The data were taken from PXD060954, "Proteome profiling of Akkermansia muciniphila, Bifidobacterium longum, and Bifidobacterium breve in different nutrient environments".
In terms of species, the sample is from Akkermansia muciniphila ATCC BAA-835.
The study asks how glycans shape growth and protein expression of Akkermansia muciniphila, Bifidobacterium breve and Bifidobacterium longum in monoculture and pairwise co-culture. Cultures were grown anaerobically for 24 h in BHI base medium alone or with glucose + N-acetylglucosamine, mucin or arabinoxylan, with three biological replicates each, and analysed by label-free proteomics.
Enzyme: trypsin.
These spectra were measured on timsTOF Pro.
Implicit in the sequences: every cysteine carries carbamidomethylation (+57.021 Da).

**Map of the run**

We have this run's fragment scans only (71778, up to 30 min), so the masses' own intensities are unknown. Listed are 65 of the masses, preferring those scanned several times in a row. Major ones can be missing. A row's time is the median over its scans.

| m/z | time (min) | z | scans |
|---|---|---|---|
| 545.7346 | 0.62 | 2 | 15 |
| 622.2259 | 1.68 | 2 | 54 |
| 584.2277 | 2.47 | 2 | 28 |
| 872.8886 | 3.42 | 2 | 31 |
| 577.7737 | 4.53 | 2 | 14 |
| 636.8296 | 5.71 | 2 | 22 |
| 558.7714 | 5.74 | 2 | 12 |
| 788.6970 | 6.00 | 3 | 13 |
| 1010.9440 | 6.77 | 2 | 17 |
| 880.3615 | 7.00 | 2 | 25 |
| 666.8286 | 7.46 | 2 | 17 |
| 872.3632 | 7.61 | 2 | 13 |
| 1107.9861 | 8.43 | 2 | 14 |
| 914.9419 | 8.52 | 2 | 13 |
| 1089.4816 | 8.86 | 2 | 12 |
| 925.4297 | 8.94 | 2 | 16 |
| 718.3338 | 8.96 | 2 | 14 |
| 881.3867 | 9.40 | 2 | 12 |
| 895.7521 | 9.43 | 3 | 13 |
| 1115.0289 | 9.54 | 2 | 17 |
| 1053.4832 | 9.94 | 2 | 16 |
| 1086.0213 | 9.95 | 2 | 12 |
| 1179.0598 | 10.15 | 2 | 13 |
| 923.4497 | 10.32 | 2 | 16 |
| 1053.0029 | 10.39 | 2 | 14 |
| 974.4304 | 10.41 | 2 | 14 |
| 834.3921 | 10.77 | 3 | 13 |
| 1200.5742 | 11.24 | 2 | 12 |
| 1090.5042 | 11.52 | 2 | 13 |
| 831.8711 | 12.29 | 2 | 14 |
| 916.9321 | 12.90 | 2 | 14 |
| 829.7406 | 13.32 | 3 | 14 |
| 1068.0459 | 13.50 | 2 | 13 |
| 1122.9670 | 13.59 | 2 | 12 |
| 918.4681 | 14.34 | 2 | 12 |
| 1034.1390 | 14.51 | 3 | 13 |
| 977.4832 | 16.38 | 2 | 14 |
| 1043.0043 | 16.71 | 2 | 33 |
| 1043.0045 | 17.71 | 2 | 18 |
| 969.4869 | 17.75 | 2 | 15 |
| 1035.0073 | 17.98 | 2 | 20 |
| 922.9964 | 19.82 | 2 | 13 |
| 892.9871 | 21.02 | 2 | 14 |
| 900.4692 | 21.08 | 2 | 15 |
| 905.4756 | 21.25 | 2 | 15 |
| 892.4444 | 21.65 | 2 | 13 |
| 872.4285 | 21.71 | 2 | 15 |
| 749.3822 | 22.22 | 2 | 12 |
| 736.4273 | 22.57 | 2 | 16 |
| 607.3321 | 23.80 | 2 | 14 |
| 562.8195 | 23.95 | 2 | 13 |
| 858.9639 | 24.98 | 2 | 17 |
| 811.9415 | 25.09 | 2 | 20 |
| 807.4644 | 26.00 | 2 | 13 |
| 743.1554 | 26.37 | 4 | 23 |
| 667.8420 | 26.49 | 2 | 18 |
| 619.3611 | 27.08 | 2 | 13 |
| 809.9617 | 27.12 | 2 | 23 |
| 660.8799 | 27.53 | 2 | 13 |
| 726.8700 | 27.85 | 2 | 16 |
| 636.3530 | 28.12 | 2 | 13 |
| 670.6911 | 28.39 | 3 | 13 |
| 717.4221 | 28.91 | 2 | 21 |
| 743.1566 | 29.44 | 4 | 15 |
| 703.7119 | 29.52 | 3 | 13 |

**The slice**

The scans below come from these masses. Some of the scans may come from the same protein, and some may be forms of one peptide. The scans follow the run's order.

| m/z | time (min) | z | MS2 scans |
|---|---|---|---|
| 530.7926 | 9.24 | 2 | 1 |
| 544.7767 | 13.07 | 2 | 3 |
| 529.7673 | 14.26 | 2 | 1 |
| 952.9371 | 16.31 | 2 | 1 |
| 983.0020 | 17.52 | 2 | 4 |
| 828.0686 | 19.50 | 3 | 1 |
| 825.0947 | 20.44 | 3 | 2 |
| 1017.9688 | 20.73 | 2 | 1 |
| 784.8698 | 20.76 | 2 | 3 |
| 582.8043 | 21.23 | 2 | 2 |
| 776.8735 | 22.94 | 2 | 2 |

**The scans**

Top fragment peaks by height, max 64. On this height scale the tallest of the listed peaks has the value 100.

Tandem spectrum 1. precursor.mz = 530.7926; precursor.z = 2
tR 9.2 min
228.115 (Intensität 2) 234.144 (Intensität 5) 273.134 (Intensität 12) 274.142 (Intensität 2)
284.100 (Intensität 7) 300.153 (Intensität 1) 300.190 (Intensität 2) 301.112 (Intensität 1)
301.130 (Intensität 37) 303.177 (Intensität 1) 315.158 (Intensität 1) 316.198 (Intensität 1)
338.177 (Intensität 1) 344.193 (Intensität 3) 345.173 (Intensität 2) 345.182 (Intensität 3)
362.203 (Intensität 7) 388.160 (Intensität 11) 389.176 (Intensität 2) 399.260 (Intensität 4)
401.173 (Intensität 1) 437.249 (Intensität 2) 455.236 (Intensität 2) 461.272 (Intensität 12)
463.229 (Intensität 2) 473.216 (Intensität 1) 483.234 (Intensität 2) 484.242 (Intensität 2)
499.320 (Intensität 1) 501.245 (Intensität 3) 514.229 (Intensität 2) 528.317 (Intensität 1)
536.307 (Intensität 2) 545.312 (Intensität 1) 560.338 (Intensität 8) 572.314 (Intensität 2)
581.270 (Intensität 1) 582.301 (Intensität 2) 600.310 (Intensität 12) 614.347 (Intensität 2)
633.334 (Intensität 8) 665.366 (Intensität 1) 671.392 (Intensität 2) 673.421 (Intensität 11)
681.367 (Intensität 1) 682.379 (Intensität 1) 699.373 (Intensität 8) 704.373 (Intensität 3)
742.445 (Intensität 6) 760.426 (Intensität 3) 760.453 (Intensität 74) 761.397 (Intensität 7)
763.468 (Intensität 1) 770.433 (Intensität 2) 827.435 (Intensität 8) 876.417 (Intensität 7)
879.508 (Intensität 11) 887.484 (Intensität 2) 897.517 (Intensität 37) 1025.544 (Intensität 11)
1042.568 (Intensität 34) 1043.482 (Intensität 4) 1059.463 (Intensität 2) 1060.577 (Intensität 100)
Peptide matches:
* YHSLVVQSK (prob. 99%)
Annotation:
228.115 (Intensität 2)(?) 234.144 (Intensität 5)(y2) 273.134 (Intensität 12)(a2) 274.142 (Intensität 2)(?)
284.100 (Intensität 7)(?) 300.153 (Intensität 1)(?) 300.190 (Intensität 2)(int SLV) 301.112 (Intensität 1)(?)
301.130 (Intensität 37)(b2) 303.177 (Intensität 1)(?) 315.158 (Intensität 1)(?) 316.198 (Intensität 1)(?)
338.177 (Intensität 1)(?) 344.193 (Intensität 3)(y3-H2O) 345.173 (Intensität 2)(y3-NH3) 345.182 (Intensität 3)(?)
362.203 (Intensität 7)(y3) 388.160 (Intensität 11)(b3) 389.176 (Intensität 2)(?) 399.260 (Intensität 4)(int SLVV)
401.173 (Intensität 1)(?) 437.249 (Intensität 2)(int HSLV) 455.236 (Intensität 2)(?) 461.272 (Intensität 12)(y4)
463.229 (Intensität 2)(?) 473.216 (Intensität 1)(?) 483.234 (Intensität 2)(b4-H2O) 484.242 (Intensität 2)(?)
499.320 (Intensität 1)(?) 501.245 (Intensität 3)(b4) 514.229 (Intensität 2)(?) 528.317 (Intensität 1)(?)
536.307 (Intensität 2)(?) 545.312 (Intensität 1)(?) 560.338 (Intensität 8)(y5) 572.314 (Intensität 2)(a5)
581.270 (Intensität 1)(?) 582.301 (Intensität 2)(b5-H2O) 600.310 (Intensität 12)(b5) 614.347 (Intensität 2)(?)
633.334 (Intensität 8)(?) 665.366 (Intensität 1)(?) 671.392 (Intensität 2)(?) 673.421 (Intensität 11)(y6)
681.367 (Intensität 1)(b6-H2O) 682.379 (Intensität 1)(?) 699.373 (Intensität 8)(b6) 704.373 (Intensität 3)(?)
742.445 (Intensität 6)(y7-H2O) 760.426 (Intensität 3)(?) 760.453 (Intensität 74)(y7) 761.397 (Intensität 7)(?)
763.468 (Intensität 1)(?) 770.433 (Intensität 2)(?) 827.435 (Intensität 8)(b7) 876.417 (Intensität 7)(?)
879.508 (Intensität 11)(y8-H2O) 887.484 (Intensität 2)(?) 897.517 (Intensität 37)(y8) 1025.544 (Intensität 11)(?)
1042.568 (Intensität 34)(?) 1043.482 (Intensität 4)(?) 1059.463 (Intensität 2)(?) 1060.577 (Intensität 100)(parent)

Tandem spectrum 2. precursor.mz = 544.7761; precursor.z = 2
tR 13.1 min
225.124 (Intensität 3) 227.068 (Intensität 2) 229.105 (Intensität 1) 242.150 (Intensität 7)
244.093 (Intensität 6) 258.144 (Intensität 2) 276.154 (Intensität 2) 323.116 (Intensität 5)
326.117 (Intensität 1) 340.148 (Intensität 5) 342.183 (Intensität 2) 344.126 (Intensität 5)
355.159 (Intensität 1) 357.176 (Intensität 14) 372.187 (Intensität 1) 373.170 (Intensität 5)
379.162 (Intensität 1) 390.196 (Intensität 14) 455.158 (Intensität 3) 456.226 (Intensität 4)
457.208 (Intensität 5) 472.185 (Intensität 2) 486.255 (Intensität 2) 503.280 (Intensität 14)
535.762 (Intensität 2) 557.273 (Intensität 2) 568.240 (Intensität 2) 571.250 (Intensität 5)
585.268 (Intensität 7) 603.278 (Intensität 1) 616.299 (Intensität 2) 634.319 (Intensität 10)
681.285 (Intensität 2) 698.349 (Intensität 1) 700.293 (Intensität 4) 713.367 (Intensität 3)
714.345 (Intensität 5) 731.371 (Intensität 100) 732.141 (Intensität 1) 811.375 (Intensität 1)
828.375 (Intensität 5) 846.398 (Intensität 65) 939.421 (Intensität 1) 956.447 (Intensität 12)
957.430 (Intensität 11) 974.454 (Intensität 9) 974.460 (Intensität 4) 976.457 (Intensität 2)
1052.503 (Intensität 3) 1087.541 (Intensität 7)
Peptide matches: no peptide assigned
Some peaks fit a peptide that may have been co-isolated: LQDPMLNEK (2+), giving b2 (242.15); y2 (276.15); b3 (357.18); y3 (390.20); y4 (503.28); b5 (585.27); y5 (634.32); y6 (731.37); y7 (846.40); y8 (974.46)

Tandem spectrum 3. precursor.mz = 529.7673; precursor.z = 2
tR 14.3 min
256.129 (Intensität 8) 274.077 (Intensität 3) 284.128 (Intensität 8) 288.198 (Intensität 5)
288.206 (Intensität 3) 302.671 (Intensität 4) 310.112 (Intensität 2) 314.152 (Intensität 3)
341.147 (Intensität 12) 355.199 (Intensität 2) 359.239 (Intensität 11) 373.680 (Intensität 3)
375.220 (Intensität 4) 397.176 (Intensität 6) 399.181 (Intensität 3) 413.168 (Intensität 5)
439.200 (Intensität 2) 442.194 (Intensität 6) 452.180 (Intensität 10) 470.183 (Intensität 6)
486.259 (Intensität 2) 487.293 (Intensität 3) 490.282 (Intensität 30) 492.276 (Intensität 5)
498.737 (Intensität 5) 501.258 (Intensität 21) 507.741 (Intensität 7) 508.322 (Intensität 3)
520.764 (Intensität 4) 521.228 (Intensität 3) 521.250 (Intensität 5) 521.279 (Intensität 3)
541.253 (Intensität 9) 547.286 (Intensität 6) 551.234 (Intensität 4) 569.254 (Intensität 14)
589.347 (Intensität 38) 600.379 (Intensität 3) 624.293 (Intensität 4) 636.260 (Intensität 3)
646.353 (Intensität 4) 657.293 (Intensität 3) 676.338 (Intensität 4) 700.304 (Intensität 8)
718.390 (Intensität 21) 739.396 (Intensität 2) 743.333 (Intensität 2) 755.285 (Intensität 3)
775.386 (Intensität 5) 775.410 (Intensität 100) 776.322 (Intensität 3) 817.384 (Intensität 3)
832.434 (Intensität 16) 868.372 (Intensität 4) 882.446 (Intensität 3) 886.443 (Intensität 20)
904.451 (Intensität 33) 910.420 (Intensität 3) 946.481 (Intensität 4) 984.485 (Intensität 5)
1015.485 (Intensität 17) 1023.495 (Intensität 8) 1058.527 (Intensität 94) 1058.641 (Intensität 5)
Peptide matches:
* GPEGEVMALR (prob. 99%)
Annotation:
256.129 (Intensität 8)(a3) 274.077 (Intensität 3)(?) 284.128 (Intensität 8)(b3) 288.198 (Intensität 5)(?)
288.206 (Intensität 3)(y2) 302.671 (Intensität 4)(?) 310.112 (Intensität 2)(?) 314.152 (Intensität 3)(?)
341.147 (Intensität 12)(b4) 355.199 (Intensität 2)(?) 359.239 (Intensität 11)(y3) 373.680 (Intensität 3)(?)
375.220 (Intensität 4)(?) 397.176 (Intensität 6)(?) 399.181 (Intensität 3)(?) 413.168 (Intensität 5)(int PEGE)
439.200 (Intensität 2)(?) 442.194 (Intensität 6)(a5) 452.180 (Intensität 10)(b5-H2O) 470.183 (Intensität 6)(b5)
486.259 (Intensität 2)(?) 487.293 (Intensität 3)(?) 490.282 (Intensität 30)(y4) 492.276 (Intensität 5)(?)
498.737 (Intensität 5)(?) 501.258 (Intensität 21)(y9^2+) 507.741 (Intensität 7)(?) 508.322 (Intensität 3)(?)
520.764 (Intensität 4)(parent-H2O^2+) 521.228 (Intensität 3)(?) 521.250 (Intensität 5)(parent-NH3^2+) 521.279 (Intensität 3)(?)
541.253 (Intensität 9)(?) 547.286 (Intensität 6)(?) 551.234 (Intensität 4)(?) 569.254 (Intensität 14)(b6)
589.347 (Intensität 38)(y5) 600.379 (Intensität 3)(?) 624.293 (Intensität 4)(?) 636.260 (Intensität 3)(?)
646.353 (Intensität 4)(?) 657.293 (Intensität 3)(?) 676.338 (Intensität 4)(?) 700.304 (Intensität 8)(b7)
718.390 (Intensität 21)(y6) 739.396 (Intensität 2)(?) 743.333 (Intensität 2)(?) 755.285 (Intensität 3)(?)
775.386 (Intensität 5)(?) 775.410 (Intensität 100)(y7) 776.322 (Intensität 3)(?) 817.384 (Intensität 3)(?)
832.434 (Intensität 16)(?) 868.372 (Intensität 4)(?) 882.446 (Intensität 3)(?) 886.443 (Intensität 20)(y8-H2O)
904.451 (Intensität 33)(y8) 910.420 (Intensität 3)(?) 946.481 (Intensität 4)(?) 984.485 (Intensität 5)(y9-NH3)
1015.485 (Intensität 17)(?) 1023.495 (Intensität 8)(?) 1058.527 (Intensität 94)(parent) 1058.641 (Intensität 5)(?)

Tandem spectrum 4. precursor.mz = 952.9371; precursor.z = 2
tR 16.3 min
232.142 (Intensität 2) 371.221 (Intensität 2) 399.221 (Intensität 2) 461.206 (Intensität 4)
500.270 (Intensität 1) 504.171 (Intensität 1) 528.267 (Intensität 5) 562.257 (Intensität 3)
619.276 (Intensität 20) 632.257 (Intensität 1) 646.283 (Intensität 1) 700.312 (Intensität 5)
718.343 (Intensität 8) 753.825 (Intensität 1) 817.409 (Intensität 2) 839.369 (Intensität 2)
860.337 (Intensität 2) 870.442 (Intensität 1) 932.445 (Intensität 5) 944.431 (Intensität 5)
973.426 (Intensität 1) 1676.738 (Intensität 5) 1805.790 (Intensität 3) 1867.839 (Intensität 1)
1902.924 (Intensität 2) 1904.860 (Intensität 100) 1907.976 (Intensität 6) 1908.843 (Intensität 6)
Peptide matches:
* VEGLEGDCIDVVGTGGDGR (prob. 99%)
Annotation:
232.142 (Intensität 2)(y2) 371.221 (Intensität 2)(?) 399.221 (Intensität 2)(b4) 461.206 (Intensität 4)(y5)
500.270 (Intensität 1)(a5) 504.171 (Intensität 1)(int DCID) 528.267 (Intensität 5)(b5) 562.257 (Intensität 3)(y6)
619.276 (Intensität 20)(y7) 632.257 (Intensität 1)(?) 646.283 (Intensität 1)(?) 700.312 (Intensität 5)(b7)
718.343 (Intensität 8)(y8) 753.825 (Intensität 1)(y15^2+) 817.409 (Intensität 2)(y9) 839.369 (Intensität 2)(?)
860.337 (Intensität 2)(b8) 870.442 (Intensität 1)(?) 932.445 (Intensität 5)(y10) 944.431 (Intensität 5)(parent-NH3^2+)
973.426 (Intensität 1)(b9) 1676.738 (Intensität 5)(y17) 1805.790 (Intensität 3)(y18) 1867.839 (Intensität 1)(?)
1902.924 (Intensität 2)(?) 1904.860 (Intensität 100)(parent) 1907.976 (Intensität 6)(?) 1908.843 (Intensität 6)(?)

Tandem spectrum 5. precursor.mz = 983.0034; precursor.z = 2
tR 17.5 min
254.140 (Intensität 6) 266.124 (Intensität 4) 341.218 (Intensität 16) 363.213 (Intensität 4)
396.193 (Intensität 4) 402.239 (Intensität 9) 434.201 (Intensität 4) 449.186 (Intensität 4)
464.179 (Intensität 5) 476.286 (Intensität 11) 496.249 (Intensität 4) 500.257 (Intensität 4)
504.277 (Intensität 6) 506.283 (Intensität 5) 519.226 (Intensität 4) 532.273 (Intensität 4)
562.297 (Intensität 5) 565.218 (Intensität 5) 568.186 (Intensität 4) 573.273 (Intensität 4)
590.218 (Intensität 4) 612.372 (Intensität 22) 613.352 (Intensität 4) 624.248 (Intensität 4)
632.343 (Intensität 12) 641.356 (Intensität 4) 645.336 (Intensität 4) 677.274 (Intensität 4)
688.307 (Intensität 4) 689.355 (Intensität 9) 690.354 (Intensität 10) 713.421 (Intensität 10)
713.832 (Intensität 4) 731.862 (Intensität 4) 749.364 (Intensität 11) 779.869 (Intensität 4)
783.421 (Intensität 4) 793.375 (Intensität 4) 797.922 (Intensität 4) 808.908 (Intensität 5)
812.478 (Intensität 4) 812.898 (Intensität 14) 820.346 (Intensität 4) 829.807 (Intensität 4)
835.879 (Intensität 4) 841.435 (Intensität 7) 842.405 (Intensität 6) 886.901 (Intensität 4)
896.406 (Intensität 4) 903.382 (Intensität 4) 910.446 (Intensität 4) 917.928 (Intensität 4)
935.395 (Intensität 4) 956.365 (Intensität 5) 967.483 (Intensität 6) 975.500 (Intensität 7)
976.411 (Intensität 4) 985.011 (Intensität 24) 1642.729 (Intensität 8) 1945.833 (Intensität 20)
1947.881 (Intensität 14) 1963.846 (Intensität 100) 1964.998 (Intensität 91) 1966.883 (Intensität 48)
Peptide matches:
* AAVVYGAGGYDEVTPLGPTK (prob. 90%)
Annotation:
254.140 (Intensität 6)(?) 266.124 (Intensität 4)(?) 341.218 (Intensität 16)(b4) 363.213 (Intensität 4)(?)
396.193 (Intensität 4)(?) 402.239 (Intensität 9)(y4) 434.201 (Intensität 4)(?) 449.186 (Intensität 4)(?)
464.179 (Intensität 5)(?) 476.286 (Intensität 11)(a5) 496.249 (Intensität 4)(?) 500.257 (Intensität 4)(?)
504.277 (Intensität 6)(b5) 506.283 (Intensität 5)(?) 519.226 (Intensität 4)(?) 532.273 (Intensität 4)(?)
562.297 (Intensität 5)(?) 565.218 (Intensität 5)(?) 568.186 (Intensität 4)(?) 573.273 (Intensität 4)(?)
590.218 (Intensität 4)(?) 612.372 (Intensität 22)(y6) 613.352 (Intensität 4)(?) 624.248 (Intensität 4)(?)
632.343 (Intensität 12)(b7) 641.356 (Intensität 4)(?) 645.336 (Intensität 4)(?) 677.274 (Intensität 4)(?)
688.307 (Intensität 4)(?) 689.355 (Intensität 9)(b8) 690.354 (Intensität 10)(?) 713.421 (Intensität 10)(y7)
713.832 (Intensität 4)(?) 731.862 (Intensität 4)(?) 749.364 (Intensität 11)(?) 779.869 (Intensität 4)(?)
783.421 (Intensität 4)(?) 793.375 (Intensität 4)(?) 797.922 (Intensität 4)(?) 808.908 (Intensität 5)(?)
812.478 (Intensität 4)(y8) 812.898 (Intensität 14)(y16^2+) 820.346 (Intensität 4)(?) 829.807 (Intensität 4)(?)
835.879 (Intensität 4)(?) 841.435 (Intensität 7)(?) 842.405 (Intensität 6)(?) 886.901 (Intensität 4)(?)
896.406 (Intensität 4)(?) 903.382 (Intensität 4)(?) 910.446 (Intensität 4)(?) 917.928 (Intensität 4)(?)
935.395 (Intensität 4)(?) 956.365 (Intensität 5)(?) 967.483 (Intensität 6)(?) 975.500 (Intensität 7)(?)
976.411 (Intensität 4)(?) 985.011 (Intensität 24)(?) 1642.729 (Intensität 8)(?) 1945.833 (Intensität 20)(?)
1947.881 (Intensität 14)(?) 1963.846 (Intensität 100)(?) 1964.998 (Intensität 91)(parent) 1966.883 (Intensität 48)(?)

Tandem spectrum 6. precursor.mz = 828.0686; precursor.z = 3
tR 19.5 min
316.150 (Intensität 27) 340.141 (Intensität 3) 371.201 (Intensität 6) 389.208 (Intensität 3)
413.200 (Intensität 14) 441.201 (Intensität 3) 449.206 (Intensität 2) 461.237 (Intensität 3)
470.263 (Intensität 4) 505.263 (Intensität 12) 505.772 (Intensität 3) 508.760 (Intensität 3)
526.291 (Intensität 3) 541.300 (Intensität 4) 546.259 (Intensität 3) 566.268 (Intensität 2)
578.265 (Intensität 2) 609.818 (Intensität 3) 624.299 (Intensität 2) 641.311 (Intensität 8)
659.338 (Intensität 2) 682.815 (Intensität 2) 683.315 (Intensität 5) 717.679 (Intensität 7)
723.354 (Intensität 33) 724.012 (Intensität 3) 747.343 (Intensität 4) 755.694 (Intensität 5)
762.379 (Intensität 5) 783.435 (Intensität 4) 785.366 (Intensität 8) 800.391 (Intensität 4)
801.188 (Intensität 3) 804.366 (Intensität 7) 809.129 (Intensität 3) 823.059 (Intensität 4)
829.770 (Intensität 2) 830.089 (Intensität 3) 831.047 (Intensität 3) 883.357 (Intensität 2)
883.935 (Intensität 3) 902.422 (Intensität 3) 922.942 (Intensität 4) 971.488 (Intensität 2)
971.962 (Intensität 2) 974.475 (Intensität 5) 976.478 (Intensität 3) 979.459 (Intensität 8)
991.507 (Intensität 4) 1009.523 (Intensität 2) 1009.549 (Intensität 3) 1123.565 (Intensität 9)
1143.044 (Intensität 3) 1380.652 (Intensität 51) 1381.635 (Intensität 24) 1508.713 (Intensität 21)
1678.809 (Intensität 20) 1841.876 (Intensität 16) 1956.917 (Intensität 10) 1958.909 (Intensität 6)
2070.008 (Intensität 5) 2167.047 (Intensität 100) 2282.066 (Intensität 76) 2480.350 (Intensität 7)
Peptide matches:
* SLDPLDYGIQPCNPEELAVHSK (prob. 99%)
Annotation:
316.150 (Intensität 27)(b3) 340.141 (Intensität 3)(?) 371.201 (Intensität 6)(y3) 389.208 (Intensität 3)(?)
413.200 (Intensität 14)(b4) 441.201 (Intensität 3)(?) 449.206 (Intensität 2)(?) 461.237 (Intensität 3)(?)
470.263 (Intensität 4)(y4) 505.263 (Intensität 12)(y9^2+) 505.772 (Intensität 3)(?) 508.760 (Intensität 3)(?)
526.291 (Intensität 3)(b5) 541.300 (Intensität 4)(y5) 546.259 (Intensität 3)(?) 566.268 (Intensität 2)(?)
578.265 (Intensität 2)(?) 609.818 (Intensität 3)(?) 624.299 (Intensität 2)(?) 641.311 (Intensität 8)(b6)
659.338 (Intensität 2)(int PLDYGI) 682.815 (Intensität 2)(?) 683.315 (Intensität 5)(?) 717.679 (Intensität 7)(?)
723.354 (Intensität 33)(?) 724.012 (Intensität 3)(?) 747.343 (Intensität 4)(?) 755.694 (Intensität 5)(?)
762.379 (Intensität 5)(?) 783.435 (Intensität 4)(y7) 785.366 (Intensität 8)(?) 800.391 (Intensität 4)(?)
801.188 (Intensität 3)(?) 804.366 (Intensität 7)(b7) 809.129 (Intensität 3)(?) 823.059 (Intensität 4)(?)
829.770 (Intensität 2)(?) 830.089 (Intensität 3)(?) 831.047 (Intensität 3)(?) 883.357 (Intensität 2)(?)
883.935 (Intensität 3)(?) 902.422 (Intensität 3)(?) 922.942 (Intensität 4)(?) 971.488 (Intensität 2)(?)
971.962 (Intensität 2)(?) 974.475 (Intensität 5)(b9) 976.478 (Intensität 3)(?) 979.459 (Intensität 8)(?)
991.507 (Intensität 4)(y9-H2O) 1009.523 (Intensität 2)(y9) 1009.549 (Intensität 3)(?) 1123.565 (Intensität 9)(y10)
1143.044 (Intensität 3)(?) 1380.652 (Intensität 51)(y12) 1381.635 (Intensität 24)(?) 1508.713 (Intensität 21)(y13)
1678.809 (Intensität 20)(y15) 1841.876 (Intensität 16)(y16) 1956.917 (Intensität 10)(y17) 1958.909 (Intensität 6)(?)
2070.008 (Intensität 5)(y18) 2167.047 (Intensität 100)(y19) 2282.066 (Intensität 76)(y20) 2480.350 (Intensität 7)(?)

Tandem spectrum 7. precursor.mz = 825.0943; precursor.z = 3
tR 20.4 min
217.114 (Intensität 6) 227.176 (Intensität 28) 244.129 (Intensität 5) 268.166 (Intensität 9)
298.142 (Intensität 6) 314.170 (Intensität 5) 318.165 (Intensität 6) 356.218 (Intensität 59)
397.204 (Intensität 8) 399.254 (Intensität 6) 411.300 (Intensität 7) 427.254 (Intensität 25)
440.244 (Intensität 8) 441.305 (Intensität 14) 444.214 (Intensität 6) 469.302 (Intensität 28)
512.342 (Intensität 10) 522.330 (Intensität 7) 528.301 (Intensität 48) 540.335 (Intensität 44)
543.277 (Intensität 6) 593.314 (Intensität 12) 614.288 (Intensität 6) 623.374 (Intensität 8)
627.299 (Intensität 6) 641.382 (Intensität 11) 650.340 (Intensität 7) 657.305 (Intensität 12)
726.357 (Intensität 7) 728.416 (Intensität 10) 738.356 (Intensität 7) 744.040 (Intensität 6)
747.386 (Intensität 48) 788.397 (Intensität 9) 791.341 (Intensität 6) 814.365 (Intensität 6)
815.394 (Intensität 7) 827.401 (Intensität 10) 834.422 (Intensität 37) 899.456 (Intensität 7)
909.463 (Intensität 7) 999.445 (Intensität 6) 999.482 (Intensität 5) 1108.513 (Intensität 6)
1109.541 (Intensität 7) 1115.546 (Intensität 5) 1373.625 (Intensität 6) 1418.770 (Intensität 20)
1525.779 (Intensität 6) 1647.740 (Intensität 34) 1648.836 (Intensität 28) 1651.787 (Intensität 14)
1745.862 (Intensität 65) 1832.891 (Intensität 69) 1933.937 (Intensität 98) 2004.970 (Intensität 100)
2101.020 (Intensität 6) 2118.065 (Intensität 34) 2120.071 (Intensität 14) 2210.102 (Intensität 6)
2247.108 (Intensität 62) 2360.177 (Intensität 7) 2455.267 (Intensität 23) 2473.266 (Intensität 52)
Peptide matches:
* ILELATSPELEAVCISPGPSHPR (prob. 99%)
Annotation:
217.114 (Intensität 6)(?) 227.176 (Intensität 28)(b2) 244.129 (Intensität 5)(?) 268.166 (Intensität 9)(?)
298.142 (Intensität 6)(?) 314.170 (Intensität 5)(int ELA) 318.165 (Intensität 6)(?) 356.218 (Intensität 59)(b3)
397.204 (Intensität 8)(?) 399.254 (Intensität 6)(?) 411.300 (Intensität 7)(?) 427.254 (Intensität 25)(int LELA)
440.244 (Intensität 8)(?) 441.305 (Intensität 14)(a4) 444.214 (Intensität 6)(?) 469.302 (Intensität 28)(b4)
512.342 (Intensität 10)(a5) 522.330 (Intensität 7)(b5-H2O) 528.301 (Intensität 48)(?) 540.335 (Intensität 44)(b5)
543.277 (Intensität 6)(?) 593.314 (Intensität 12)(y5) 614.288 (Intensität 6)(?) 623.374 (Intensität 8)(b6-H2O)
627.299 (Intensität 6)(?) 641.382 (Intensität 11)(b6) 650.340 (Intensität 7)(y6) 657.305 (Intensität 12)(?)
726.357 (Intensität 7)(?) 728.416 (Intensität 10)(b7) 738.356 (Intensität 7)(?) 744.040 (Intensität 6)(?)
747.386 (Intensität 48)(y7) 788.397 (Intensität 9)(?) 791.341 (Intensität 6)(?) 814.365 (Intensität 6)(?)
815.394 (Intensität 7)(?) 827.401 (Intensität 10)(?) 834.422 (Intensität 37)(y8) 899.456 (Intensität 7)(?)
909.463 (Intensität 7)(?) 999.445 (Intensität 6)(?) 999.482 (Intensität 5)(?) 1108.513 (Intensität 6)(?)
1109.541 (Intensität 7)(?) 1115.546 (Intensität 5)(y21-NH3^2+) 1373.625 (Intensität 6)(?) 1418.770 (Intensität 20)(?)
1525.779 (Intensität 6)(?) 1647.740 (Intensität 34)(?) 1648.836 (Intensität 28)(y15) 1651.787 (Intensität 14)(?)
1745.862 (Intensität 65)(y16) 1832.891 (Intensität 69)(y17) 1933.937 (Intensität 98)(y18) 2004.970 (Intensität 100)(y19)
2101.020 (Intensität 6)(y20-NH3) 2118.065 (Intensität 34)(y20) 2120.071 (Intensität 14)(?) 2210.102 (Intensität 6)(?)
2247.108 (Intensität 62)(y21) 2360.177 (Intensität 7)(y22) 2455.267 (Intensität 23)(?) 2473.266 (Intensität 52)(parent)

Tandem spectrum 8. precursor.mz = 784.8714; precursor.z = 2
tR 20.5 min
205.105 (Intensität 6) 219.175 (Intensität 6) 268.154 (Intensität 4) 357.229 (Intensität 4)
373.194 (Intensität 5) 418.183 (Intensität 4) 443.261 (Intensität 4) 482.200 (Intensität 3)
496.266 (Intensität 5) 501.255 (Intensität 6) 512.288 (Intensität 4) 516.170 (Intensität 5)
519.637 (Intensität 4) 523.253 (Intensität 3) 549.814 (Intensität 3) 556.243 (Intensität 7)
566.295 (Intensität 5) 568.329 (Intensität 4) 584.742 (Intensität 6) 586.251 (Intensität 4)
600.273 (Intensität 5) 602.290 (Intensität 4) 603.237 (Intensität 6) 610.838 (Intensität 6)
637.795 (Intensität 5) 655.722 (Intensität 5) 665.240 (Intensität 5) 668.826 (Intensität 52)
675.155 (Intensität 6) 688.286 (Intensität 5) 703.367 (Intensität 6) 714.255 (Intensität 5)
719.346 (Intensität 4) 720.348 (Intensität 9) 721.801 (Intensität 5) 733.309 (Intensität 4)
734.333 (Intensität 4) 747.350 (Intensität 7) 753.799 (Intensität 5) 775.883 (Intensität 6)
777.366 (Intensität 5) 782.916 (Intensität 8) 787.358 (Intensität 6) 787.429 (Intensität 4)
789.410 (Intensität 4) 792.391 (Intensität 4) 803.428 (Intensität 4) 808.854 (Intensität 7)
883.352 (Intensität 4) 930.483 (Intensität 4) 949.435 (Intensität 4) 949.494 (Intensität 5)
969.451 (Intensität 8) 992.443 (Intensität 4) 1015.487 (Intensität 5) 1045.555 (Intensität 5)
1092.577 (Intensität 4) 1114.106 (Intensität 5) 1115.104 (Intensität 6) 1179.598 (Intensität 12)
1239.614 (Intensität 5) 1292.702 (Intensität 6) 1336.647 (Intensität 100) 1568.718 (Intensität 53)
Peptide matches:
* MTPAQAGCFLM(ox)GLR (prob. 80%)
Annotation:
205.105 (Intensität 6)(?) 219.175 (Intensität 6)(?) 268.154 (Intensität 4)(?) 357.229 (Intensität 4)(?)
373.194 (Intensität 5)(?) 418.183 (Intensität 4)(?) 443.261 (Intensität 4)(?) 482.200 (Intensität 3)(?)
496.266 (Intensität 5)(?) 501.255 (Intensität 6)(?) 512.288 (Intensität 4)(?) 516.170 (Intensität 5)(?)
519.637 (Intensität 4)(?) 523.253 (Intensität 3)(?) 549.814 (Intensität 3)(?) 556.243 (Intensität 7)(?)
566.295 (Intensität 5)(?) 568.329 (Intensität 4)(?) 584.742 (Intensität 6)(?) 586.251 (Intensität 4)(?)
600.273 (Intensität 5)(b6) 602.290 (Intensität 4)(?) 603.237 (Intensität 6)(?) 610.838 (Intensität 6)(?)
637.795 (Intensität 5)(?) 655.722 (Intensität 5)(?) 665.240 (Intensität 5)(?) 668.826 (Intensität 52)(y12^2+)
675.155 (Intensität 6)(?) 688.286 (Intensität 5)(?) 703.367 (Intensität 6)(?) 714.255 (Intensität 5)(?)
719.346 (Intensität 4)(y13^2+) 720.348 (Intensität 9)(?) 721.801 (Intensität 5)(?) 733.309 (Intensität 4)(?)
734.333 (Intensität 4)(?) 747.350 (Intensität 7)(?) 753.799 (Intensität 5)(?) 775.883 (Intensität 6)(?)
777.366 (Intensität 5)(?) 782.916 (Intensität 8)(?) 787.358 (Intensität 6)(?) 787.429 (Intensität 4)(?)
789.410 (Intensität 4)(?) 792.391 (Intensität 4)(?) 803.428 (Intensität 4)(?) 808.854 (Intensität 7)(?)
883.352 (Intensität 4)(?) 930.483 (Intensität 4)(?) 949.435 (Intensität 4)(?) 949.494 (Intensität 5)(?)
969.451 (Intensität 8)(y8) 992.443 (Intensität 4)(?) 1015.487 (Intensität 5)(?) 1045.555 (Intensität 5)(?)
1092.577 (Intensität 4)(?) 1114.106 (Intensität 5)(?) 1115.104 (Intensität 6)(?) 1179.598 (Intensität 12)(?)
1239.614 (Intensität 5)(y11) 1292.702 (Intensität 6)(?) 1336.647 (Intensität 100)(y12) 1568.718 (Intensität 53)(parent)

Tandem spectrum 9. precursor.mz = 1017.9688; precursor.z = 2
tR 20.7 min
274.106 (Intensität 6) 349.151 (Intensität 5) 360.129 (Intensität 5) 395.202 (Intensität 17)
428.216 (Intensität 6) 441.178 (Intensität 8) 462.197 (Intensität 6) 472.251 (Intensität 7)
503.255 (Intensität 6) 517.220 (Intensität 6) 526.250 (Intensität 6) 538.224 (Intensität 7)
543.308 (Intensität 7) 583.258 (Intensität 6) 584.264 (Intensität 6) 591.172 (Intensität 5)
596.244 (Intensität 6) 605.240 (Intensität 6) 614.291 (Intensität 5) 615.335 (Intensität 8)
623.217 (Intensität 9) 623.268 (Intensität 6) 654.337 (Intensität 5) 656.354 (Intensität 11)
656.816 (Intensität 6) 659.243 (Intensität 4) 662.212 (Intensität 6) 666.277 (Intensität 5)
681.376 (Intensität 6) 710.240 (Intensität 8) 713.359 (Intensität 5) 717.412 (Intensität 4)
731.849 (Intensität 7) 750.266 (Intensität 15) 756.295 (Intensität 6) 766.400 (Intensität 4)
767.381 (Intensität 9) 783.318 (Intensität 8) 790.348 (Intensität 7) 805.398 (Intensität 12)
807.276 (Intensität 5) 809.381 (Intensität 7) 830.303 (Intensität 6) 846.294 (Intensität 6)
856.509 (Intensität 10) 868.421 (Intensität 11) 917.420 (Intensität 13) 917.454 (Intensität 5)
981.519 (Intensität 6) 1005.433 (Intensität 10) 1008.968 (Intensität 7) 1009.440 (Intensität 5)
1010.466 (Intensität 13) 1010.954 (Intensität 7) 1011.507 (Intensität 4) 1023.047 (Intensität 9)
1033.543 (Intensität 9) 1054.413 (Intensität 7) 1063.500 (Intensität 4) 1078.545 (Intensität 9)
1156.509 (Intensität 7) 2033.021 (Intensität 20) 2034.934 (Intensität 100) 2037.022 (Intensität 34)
Peptide matches:
* NSFNCSTATALTLAGMGYR (prob. 99%)
Annotation:
274.106 (Intensität 6)(?) 349.151 (Intensität 5)(b3) 360.129 (Intensität 5)(?) 395.202 (Intensität 17)(y3)
428.216 (Intensität 6)(?) 441.178 (Intensität 8)(?) 462.197 (Intensität 6)(?) 472.251 (Intensität 7)(?)
503.255 (Intensität 6)(?) 517.220 (Intensität 6)(?) 526.250 (Intensität 6)(y4) 538.224 (Intensität 7)(?)
543.308 (Intensität 7)(?) 583.258 (Intensität 6)(y5) 584.264 (Intensität 6)(?) 591.172 (Intensität 5)(?)
596.244 (Intensität 6)(?) 605.240 (Intensität 6)(?) 614.291 (Intensität 5)(?) 615.335 (Intensität 8)(?)
623.217 (Intensität 9)(b5) 623.268 (Intensität 6)(?) 654.337 (Intensität 5)(y13-H2O^2+) 656.354 (Intensität 11)(?)
656.816 (Intensität 6)(?) 659.243 (Intensität 4)(?) 662.212 (Intensität 6)(?) 666.277 (Intensität 5)(?)
681.376 (Intensität 6)(?) 710.240 (Intensität 8)(b6) 713.359 (Intensität 5)(?) 717.412 (Intensität 4)(?)
731.849 (Intensität 7)(?) 750.266 (Intensität 15)(?) 756.295 (Intensität 6)(?) 766.400 (Intensität 4)(?)
767.381 (Intensität 9)(y7) 783.318 (Intensität 8)(?) 790.348 (Intensität 7)(?) 805.398 (Intensität 12)(?)
807.276 (Intensität 5)(?) 809.381 (Intensität 7)(?) 830.303 (Intensität 6)(?) 846.294 (Intensität 6)(?)
856.509 (Intensität 10)(?) 868.421 (Intensität 11)(y8) 917.420 (Intensität 13)(y17^2+) 917.454 (Intensität 5)(?)
981.519 (Intensität 6)(y9) 1005.433 (Intensität 10)(?) 1008.968 (Intensität 7)(parent-H2O^2+) 1009.440 (Intensität 5)(parent-NH3^2+)
1010.466 (Intensität 13)(?) 1010.954 (Intensität 7)(?) 1011.507 (Intensität 4)(?) 1023.047 (Intensität 9)(?)
1033.543 (Intensität 9)(?) 1054.413 (Intensität 7)(b10) 1063.500 (Intensität 4)(?) 1078.545 (Intensität 9)(?)
1156.509 (Intensität 7)(?) 2033.021 (Intensität 20)(?) 2034.934 (Intensität 100)(?) 2037.022 (Intensität 34)(?)

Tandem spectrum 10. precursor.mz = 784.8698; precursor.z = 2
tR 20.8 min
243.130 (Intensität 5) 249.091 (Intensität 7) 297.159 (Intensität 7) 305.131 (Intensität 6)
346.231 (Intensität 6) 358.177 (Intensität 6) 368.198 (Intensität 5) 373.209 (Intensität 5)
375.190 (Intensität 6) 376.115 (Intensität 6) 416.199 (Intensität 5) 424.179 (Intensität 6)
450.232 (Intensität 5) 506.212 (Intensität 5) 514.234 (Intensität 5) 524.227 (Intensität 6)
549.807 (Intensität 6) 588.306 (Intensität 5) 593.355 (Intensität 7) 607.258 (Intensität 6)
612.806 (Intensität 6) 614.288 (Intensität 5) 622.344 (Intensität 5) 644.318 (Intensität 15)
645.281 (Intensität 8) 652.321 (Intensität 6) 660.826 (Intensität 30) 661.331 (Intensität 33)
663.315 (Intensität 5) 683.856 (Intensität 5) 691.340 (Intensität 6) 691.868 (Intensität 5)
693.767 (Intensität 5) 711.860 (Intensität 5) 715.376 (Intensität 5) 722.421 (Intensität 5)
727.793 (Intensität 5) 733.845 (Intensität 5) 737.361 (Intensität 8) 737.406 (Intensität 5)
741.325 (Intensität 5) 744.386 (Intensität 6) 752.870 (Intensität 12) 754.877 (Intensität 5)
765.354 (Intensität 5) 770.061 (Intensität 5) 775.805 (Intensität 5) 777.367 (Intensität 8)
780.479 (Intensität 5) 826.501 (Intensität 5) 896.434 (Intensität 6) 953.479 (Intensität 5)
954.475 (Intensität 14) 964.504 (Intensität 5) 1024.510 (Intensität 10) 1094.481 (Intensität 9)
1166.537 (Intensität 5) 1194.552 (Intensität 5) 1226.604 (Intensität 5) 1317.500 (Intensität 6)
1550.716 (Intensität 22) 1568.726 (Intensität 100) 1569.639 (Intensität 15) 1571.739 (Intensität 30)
Peptide matches:
* M(ox)TPAQAGCFLMGLR (prob. 90%)
Annotation:
243.130 (Intensität 5)(?) 249.091 (Intensität 7)(b2) 297.159 (Intensität 7)(?) 305.131 (Intensität 6)(?)
346.231 (Intensität 6)(?) 358.177 (Intensität 6)(?) 368.198 (Intensität 5)(?) 373.209 (Intensität 5)(?)
375.190 (Intensität 6)(?) 376.115 (Intensität 6)(?) 416.199 (Intensität 5)(?) 424.179 (Intensität 6)(?)
450.232 (Intensität 5)(?) 506.212 (Intensität 5)(?) 514.234 (Intensität 5)(?) 524.227 (Intensität 6)(?)
549.807 (Intensität 6)(?) 588.306 (Intensität 5)(?) 593.355 (Intensität 7)(?) 607.258 (Intensität 6)(?)
612.806 (Intensität 6)(?) 614.288 (Intensität 5)(?) 622.344 (Intensität 5)(?) 644.318 (Intensität 15)(?)
645.281 (Intensität 8)(?) 652.321 (Intensität 6)(y12-NH3^2+) 660.826 (Intensität 30)(y12^2+) 661.331 (Intensität 33)(y12^2+ isotope)
663.315 (Intensität 5)(?) 683.856 (Intensität 5)(?) 691.340 (Intensität 6)(?) 691.868 (Intensität 5)(?)
693.767 (Intensität 5)(?) 711.860 (Intensität 5)(?) 715.376 (Intensität 5)(?) 722.421 (Intensität 5)(?)
727.793 (Intensität 5)(?) 733.845 (Intensität 5)(?) 737.361 (Intensität 8)(?) 737.406 (Intensität 5)(?)
741.325 (Intensität 5)(?) 744.386 (Intensität 6)(?) 752.870 (Intensität 12)(?) 754.877 (Intensität 5)(?)
765.354 (Intensität 5)(?) 770.061 (Intensität 5)(?) 775.805 (Intensität 5)(?) 777.367 (Intensität 8)(?)
780.479 (Intensität 5)(?) 826.501 (Intensität 5)(?) 896.434 (Intensität 6)(y7) 953.479 (Intensität 5)(y8)
954.475 (Intensität 14)(?) 964.504 (Intensität 5)(?) 1024.510 (Intensität 10)(y9) 1094.481 (Intensität 9)(?)
1166.537 (Intensität 5)(?) 1194.552 (Intensität 5)(?) 1226.604 (Intensität 5)(?) 1317.500 (Intensität 6)(?)
1550.716 (Intensität 22)(?) 1568.726 (Intensität 100)(?) 1569.639 (Intensität 15)(?) 1571.739 (Intensität 30)(?)

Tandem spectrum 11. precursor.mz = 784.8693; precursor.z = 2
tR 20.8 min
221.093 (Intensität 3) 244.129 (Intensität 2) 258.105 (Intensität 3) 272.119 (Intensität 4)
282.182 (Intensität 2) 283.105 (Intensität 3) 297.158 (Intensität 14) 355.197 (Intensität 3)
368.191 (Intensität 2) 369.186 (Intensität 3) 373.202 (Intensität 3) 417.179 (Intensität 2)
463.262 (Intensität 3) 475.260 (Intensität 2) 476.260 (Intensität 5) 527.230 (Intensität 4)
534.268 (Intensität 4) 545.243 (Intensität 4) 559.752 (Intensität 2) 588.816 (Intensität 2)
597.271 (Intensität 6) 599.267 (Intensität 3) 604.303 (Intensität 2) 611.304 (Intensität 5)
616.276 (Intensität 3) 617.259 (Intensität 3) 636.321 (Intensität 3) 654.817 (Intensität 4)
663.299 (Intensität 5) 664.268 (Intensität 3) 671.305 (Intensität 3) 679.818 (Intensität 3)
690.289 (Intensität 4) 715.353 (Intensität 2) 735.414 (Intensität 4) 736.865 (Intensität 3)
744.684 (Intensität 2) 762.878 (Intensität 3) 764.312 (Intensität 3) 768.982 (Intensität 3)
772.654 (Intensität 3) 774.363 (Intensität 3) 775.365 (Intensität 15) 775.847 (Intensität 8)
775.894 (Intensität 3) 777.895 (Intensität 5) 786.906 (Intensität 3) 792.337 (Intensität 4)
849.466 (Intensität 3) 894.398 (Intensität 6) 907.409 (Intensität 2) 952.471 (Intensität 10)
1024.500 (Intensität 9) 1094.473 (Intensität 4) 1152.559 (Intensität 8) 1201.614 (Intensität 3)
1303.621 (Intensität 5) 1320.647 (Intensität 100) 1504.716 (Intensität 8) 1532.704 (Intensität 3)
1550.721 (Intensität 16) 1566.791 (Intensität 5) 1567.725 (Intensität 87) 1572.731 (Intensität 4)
Peptide matches:
* M(ox)TPAQAGCFLMGLR (prob. 90%)
Annotation:
221.093 (Intensität 3)(a2) 244.129 (Intensität 2)(?) 258.105 (Intensität 3)(?) 272.119 (Intensität 4)(?)
282.182 (Intensität 2)(?) 283.105 (Intensität 3)(?) 297.158 (Intensität 14)(?) 355.197 (Intensität 3)(?)
368.191 (Intensität 2)(int PAQA) 369.186 (Intensität 3)(?) 373.202 (Intensität 3)(?) 417.179 (Intensität 2)(b4)
463.262 (Intensität 3)(?) 475.260 (Intensität 2)(?) 476.260 (Intensität 5)(y4) 527.230 (Intensität 4)(b5-H2O)
534.268 (Intensität 4)(?) 545.243 (Intensität 4)(?) 559.752 (Intensität 2)(?) 588.816 (Intensität 2)(?)
597.271 (Intensität 6)(?) 599.267 (Intensität 3)(?) 604.303 (Intensität 2)(?) 611.304 (Intensität 5)(?)
616.276 (Intensität 3)(b6) 617.259 (Intensität 3)(?) 636.321 (Intensität 3)(?) 654.817 (Intensität 4)(?)
663.299 (Intensität 5)(?) 664.268 (Intensität 3)(?) 671.305 (Intensität 3)(?) 679.818 (Intensität 3)(?)
690.289 (Intensität 4)(?) 715.353 (Intensität 2)(?) 735.414 (Intensität 4)(?) 736.865 (Intensität 3)(?)
744.684 (Intensität 2)(?) 762.878 (Intensität 3)(?) 764.312 (Intensität 3)(?) 768.982 (Intensität 3)(?)
772.654 (Intensität 3)(?) 774.363 (Intensität 3)(?) 775.365 (Intensität 15)(?) 775.847 (Intensität 8)(?)
775.894 (Intensität 3)(?) 777.895 (Intensität 5)(?) 786.906 (Intensität 3)(?) 792.337 (Intensität 4)(?)
849.466 (Intensität 3)(?) 894.398 (Intensität 6)(?) 907.409 (Intensität 2)(?) 952.471 (Intensität 10)(?)
1024.500 (Intensität 9)(y9) 1094.473 (Intensität 4)(?) 1152.559 (Intensität 8)(y10) 1201.614 (Intensität 3)(?)
1303.621 (Intensität 5)(y12-NH3) 1320.647 (Intensität 100)(y12) 1504.716 (Intensität 8)(?) 1532.704 (Intensität 3)(?)
1550.721 (Intensität 16)(?) 1566.791 (Intensität 5)(?) 1567.725 (Intensität 87)(?) 1572.731 (Intensität 4)(?)

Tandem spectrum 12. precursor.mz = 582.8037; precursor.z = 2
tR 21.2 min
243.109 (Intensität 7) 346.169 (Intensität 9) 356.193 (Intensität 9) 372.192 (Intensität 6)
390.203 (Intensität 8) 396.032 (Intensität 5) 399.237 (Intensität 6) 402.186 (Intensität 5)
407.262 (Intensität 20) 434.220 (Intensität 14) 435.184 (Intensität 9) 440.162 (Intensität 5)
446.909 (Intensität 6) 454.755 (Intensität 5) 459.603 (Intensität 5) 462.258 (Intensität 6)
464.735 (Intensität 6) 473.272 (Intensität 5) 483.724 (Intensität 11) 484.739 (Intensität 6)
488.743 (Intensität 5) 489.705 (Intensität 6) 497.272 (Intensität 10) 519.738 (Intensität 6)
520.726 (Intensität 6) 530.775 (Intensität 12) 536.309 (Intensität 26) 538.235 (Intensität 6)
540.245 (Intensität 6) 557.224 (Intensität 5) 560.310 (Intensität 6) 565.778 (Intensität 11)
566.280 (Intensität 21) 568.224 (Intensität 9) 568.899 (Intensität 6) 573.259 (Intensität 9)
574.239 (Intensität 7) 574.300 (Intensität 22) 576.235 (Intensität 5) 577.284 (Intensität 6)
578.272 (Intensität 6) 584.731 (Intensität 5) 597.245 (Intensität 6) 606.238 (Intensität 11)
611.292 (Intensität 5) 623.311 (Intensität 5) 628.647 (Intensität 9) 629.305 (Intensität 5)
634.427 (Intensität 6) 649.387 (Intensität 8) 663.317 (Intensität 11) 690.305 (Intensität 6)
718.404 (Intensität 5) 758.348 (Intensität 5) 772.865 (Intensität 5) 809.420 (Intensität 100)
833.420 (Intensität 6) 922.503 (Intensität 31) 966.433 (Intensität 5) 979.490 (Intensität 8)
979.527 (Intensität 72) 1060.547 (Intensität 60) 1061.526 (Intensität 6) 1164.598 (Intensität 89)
Peptide matches:
* NAGLCLEFLK (prob. 99%)
Annotation:
243.109 (Intensität 7)(b3) 346.169 (Intensität 9)(?) 356.193 (Intensität 9)(b4) 372.192 (Intensität 6)(int LEF-H2O)
390.203 (Intensität 8)(int LEF) 396.032 (Intensität 5)(?) 399.237 (Intensität 6)(?) 402.186 (Intensität 5)(?)
407.262 (Intensität 20)(y3) 434.220 (Intensität 14)(?) 435.184 (Intensität 9)(?) 440.162 (Intensität 5)(?)
446.909 (Intensität 6)(?) 454.755 (Intensität 5)(?) 459.603 (Intensität 5)(?) 462.258 (Intensität 6)(?)
464.735 (Intensität 6)(?) 473.272 (Intensität 5)(?) 483.724 (Intensität 11)(?) 484.739 (Intensität 6)(?)
488.743 (Intensität 5)(?) 489.705 (Intensität 6)(?) 497.272 (Intensität 10)(?) 519.738 (Intensität 6)(?)
520.726 (Intensität 6)(?) 530.775 (Intensität 12)(?) 536.309 (Intensität 26)(y4) 538.235 (Intensität 6)(?)
540.245 (Intensität 6)(?) 557.224 (Intensität 5)(?) 560.310 (Intensität 6)(?) 565.778 (Intensität 11)(?)
566.280 (Intensität 21)(?) 568.224 (Intensität 9)(?) 568.899 (Intensität 6)(?) 573.259 (Intensität 9)(?)
574.239 (Intensität 7)(?) 574.300 (Intensität 22)(parent-NH3^2+) 576.235 (Intensität 5)(?) 577.284 (Intensität 6)(?)
578.272 (Intensität 6)(?) 584.731 (Intensität 5)(?) 597.245 (Intensität 6)(?) 606.238 (Intensität 11)(?)
611.292 (Intensität 5)(b6-H2O) 623.311 (Intensität 5)(?) 628.647 (Intensität 9)(?) 629.305 (Intensität 5)(b6)
634.427 (Intensität 6)(?) 649.387 (Intensität 8)(y5) 663.317 (Intensität 11)(?) 690.305 (Intensität 6)(?)
718.404 (Intensität 5)(?) 758.348 (Intensität 5)(b7) 772.865 (Intensität 5)(?) 809.420 (Intensität 100)(y6)
833.420 (Intensität 6)(?) 922.503 (Intensität 31)(y7) 966.433 (Intensität 5)(?) 979.490 (Intensität 8)(?)
979.527 (Intensität 72)(y8) 1060.547 (Intensität 60)(?) 1061.526 (Intensität 6)(?) 1164.598 (Intensität 89)(parent)

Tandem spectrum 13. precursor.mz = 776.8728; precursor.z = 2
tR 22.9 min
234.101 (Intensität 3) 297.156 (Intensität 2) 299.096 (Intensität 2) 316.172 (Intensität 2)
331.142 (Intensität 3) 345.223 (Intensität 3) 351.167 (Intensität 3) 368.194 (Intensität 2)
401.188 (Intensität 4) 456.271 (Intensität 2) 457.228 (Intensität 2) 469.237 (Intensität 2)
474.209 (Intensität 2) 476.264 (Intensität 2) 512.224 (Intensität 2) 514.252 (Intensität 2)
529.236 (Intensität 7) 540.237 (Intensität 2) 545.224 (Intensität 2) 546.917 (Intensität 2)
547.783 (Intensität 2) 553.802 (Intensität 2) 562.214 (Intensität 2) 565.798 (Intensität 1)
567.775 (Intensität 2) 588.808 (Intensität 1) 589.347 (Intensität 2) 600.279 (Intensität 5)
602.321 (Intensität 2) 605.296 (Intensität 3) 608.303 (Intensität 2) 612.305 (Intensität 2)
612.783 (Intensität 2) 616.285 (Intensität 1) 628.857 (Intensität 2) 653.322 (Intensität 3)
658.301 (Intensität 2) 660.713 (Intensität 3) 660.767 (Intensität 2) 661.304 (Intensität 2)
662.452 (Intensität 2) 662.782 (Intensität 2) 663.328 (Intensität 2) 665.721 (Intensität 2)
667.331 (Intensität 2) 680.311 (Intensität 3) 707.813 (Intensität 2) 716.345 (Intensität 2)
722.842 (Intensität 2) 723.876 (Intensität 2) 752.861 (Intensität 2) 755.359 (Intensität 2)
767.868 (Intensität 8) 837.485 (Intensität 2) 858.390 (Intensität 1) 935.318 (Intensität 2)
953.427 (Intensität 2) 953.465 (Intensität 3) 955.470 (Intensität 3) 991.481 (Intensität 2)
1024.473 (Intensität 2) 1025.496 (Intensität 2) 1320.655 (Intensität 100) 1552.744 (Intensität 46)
Against scan 11, the neutral mass is about 15.99 Da lighter. The peaks in common include that scan's y4 and y12. Shifted by that mass: that scan's b4 to 401.19, b6 to 600.28.
Peptide matches:
* MTPAQAGCFLMGLR (prob. 99%)
Annotation:
234.101 (Intensität 3)(?) 297.156 (Intensität 2)(int PAQ) 299.096 (Intensität 2)(?) 316.172 (Intensität 2)(?)
331.142 (Intensität 3)(?) 345.223 (Intensität 3)(y3) 351.167 (Intensität 3)(?) 368.194 (Intensität 2)(int PAQA)
401.188 (Intensität 4)(b4) 456.271 (Intensität 2)(?) 457.228 (Intensität 2)(?) 469.237 (Intensität 2)(?)
474.209 (Intensität 2)(?) 476.264 (Intensität 2)(y4) 512.224 (Intensität 2)(?) 514.252 (Intensität 2)(?)
529.236 (Intensität 7)(b5) 540.237 (Intensität 2)(?) 545.224 (Intensität 2)(?) 546.917 (Intensität 2)(?)
547.783 (Intensität 2)(?) 553.802 (Intensität 2)(?) 562.214 (Intensität 2)(?) 565.798 (Intensität 1)(?)
567.775 (Intensität 2)(?) 588.808 (Intensität 1)(?) 589.347 (Intensität 2)(y5) 600.279 (Intensität 5)(b6)
602.321 (Intensität 2)(?) 605.296 (Intensität 3)(?) 608.303 (Intensität 2)(?) 612.305 (Intensität 2)(y11^2+)
612.783 (Intensität 2)(?) 616.285 (Intensität 1)(?) 628.857 (Intensität 2)(?) 653.322 (Intensität 3)(?)
658.301 (Intensität 2)(?) 660.713 (Intensität 3)(?) 660.767 (Intensität 2)(?) 661.304 (Intensität 2)(?)
662.452 (Intensität 2)(?) 662.782 (Intensität 2)(?) 663.328 (Intensität 2)(?) 665.721 (Intensität 2)(?)
667.331 (Intensität 2)(?) 680.311 (Intensität 3)(?) 707.813 (Intensität 2)(?) 716.345 (Intensität 2)(?)
722.842 (Intensität 2)(?) 723.876 (Intensität 2)(?) 752.861 (Intensität 2)(?) 755.359 (Intensität 2)(?)
767.868 (Intensität 8)(parent-H2O^2+) 837.485 (Intensität 2)(?) 858.390 (Intensität 1)(?) 935.318 (Intensität 2)(?)
953.427 (Intensität 2)(?) 953.465 (Intensität 3)(y8) 955.470 (Intensität 3)(?) 991.481 (Intensität 2)(?)
1024.473 (Intensität 2)(?) 1025.496 (Intensität 2)(?) 1320.655 (Intensität 100)(y12) 1552.744 (Intensität 46)(parent)

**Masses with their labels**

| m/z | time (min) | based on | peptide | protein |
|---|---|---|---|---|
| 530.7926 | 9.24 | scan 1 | YHSLVVQSK | trpD |
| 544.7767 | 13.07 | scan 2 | unknown | - |
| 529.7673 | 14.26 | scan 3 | GPEGEVMALR | trpD |
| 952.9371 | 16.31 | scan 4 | VEGLEGDCIDVVGTGGDGR | trpD |
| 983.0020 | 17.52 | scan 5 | AAVVYGAGGYDEVTPLGPTK | trpD |
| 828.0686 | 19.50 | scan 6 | SLDPLDYGIQPCNPEELAVHSK | trpD |
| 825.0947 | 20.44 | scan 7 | ILELATSPELEAVCISPGPSHPR | trpD |
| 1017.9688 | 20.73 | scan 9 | NSFNCSTATALTLAGMGYR | trpD |
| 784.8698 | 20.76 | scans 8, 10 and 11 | M(ox)TPAQAGCFLMGLR | trpD |
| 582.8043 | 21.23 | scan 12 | NAGLCLEFLK | trpD |
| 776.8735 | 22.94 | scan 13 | MTPAQAGCFLMGLR | trpD |

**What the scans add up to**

- Scans 1, 3, 4, 5, 6, 7, 9, 10, 11, 12 and 13: 9 peptides of Anthranilate phosphoribosyltransferase (trpD, B2ULG6). These scans cover residues 36-68, 128-136, 150-159, 231-244, 267-304, 414-433 and 446-467 of its 530 residues. Scan 8 may belong here too.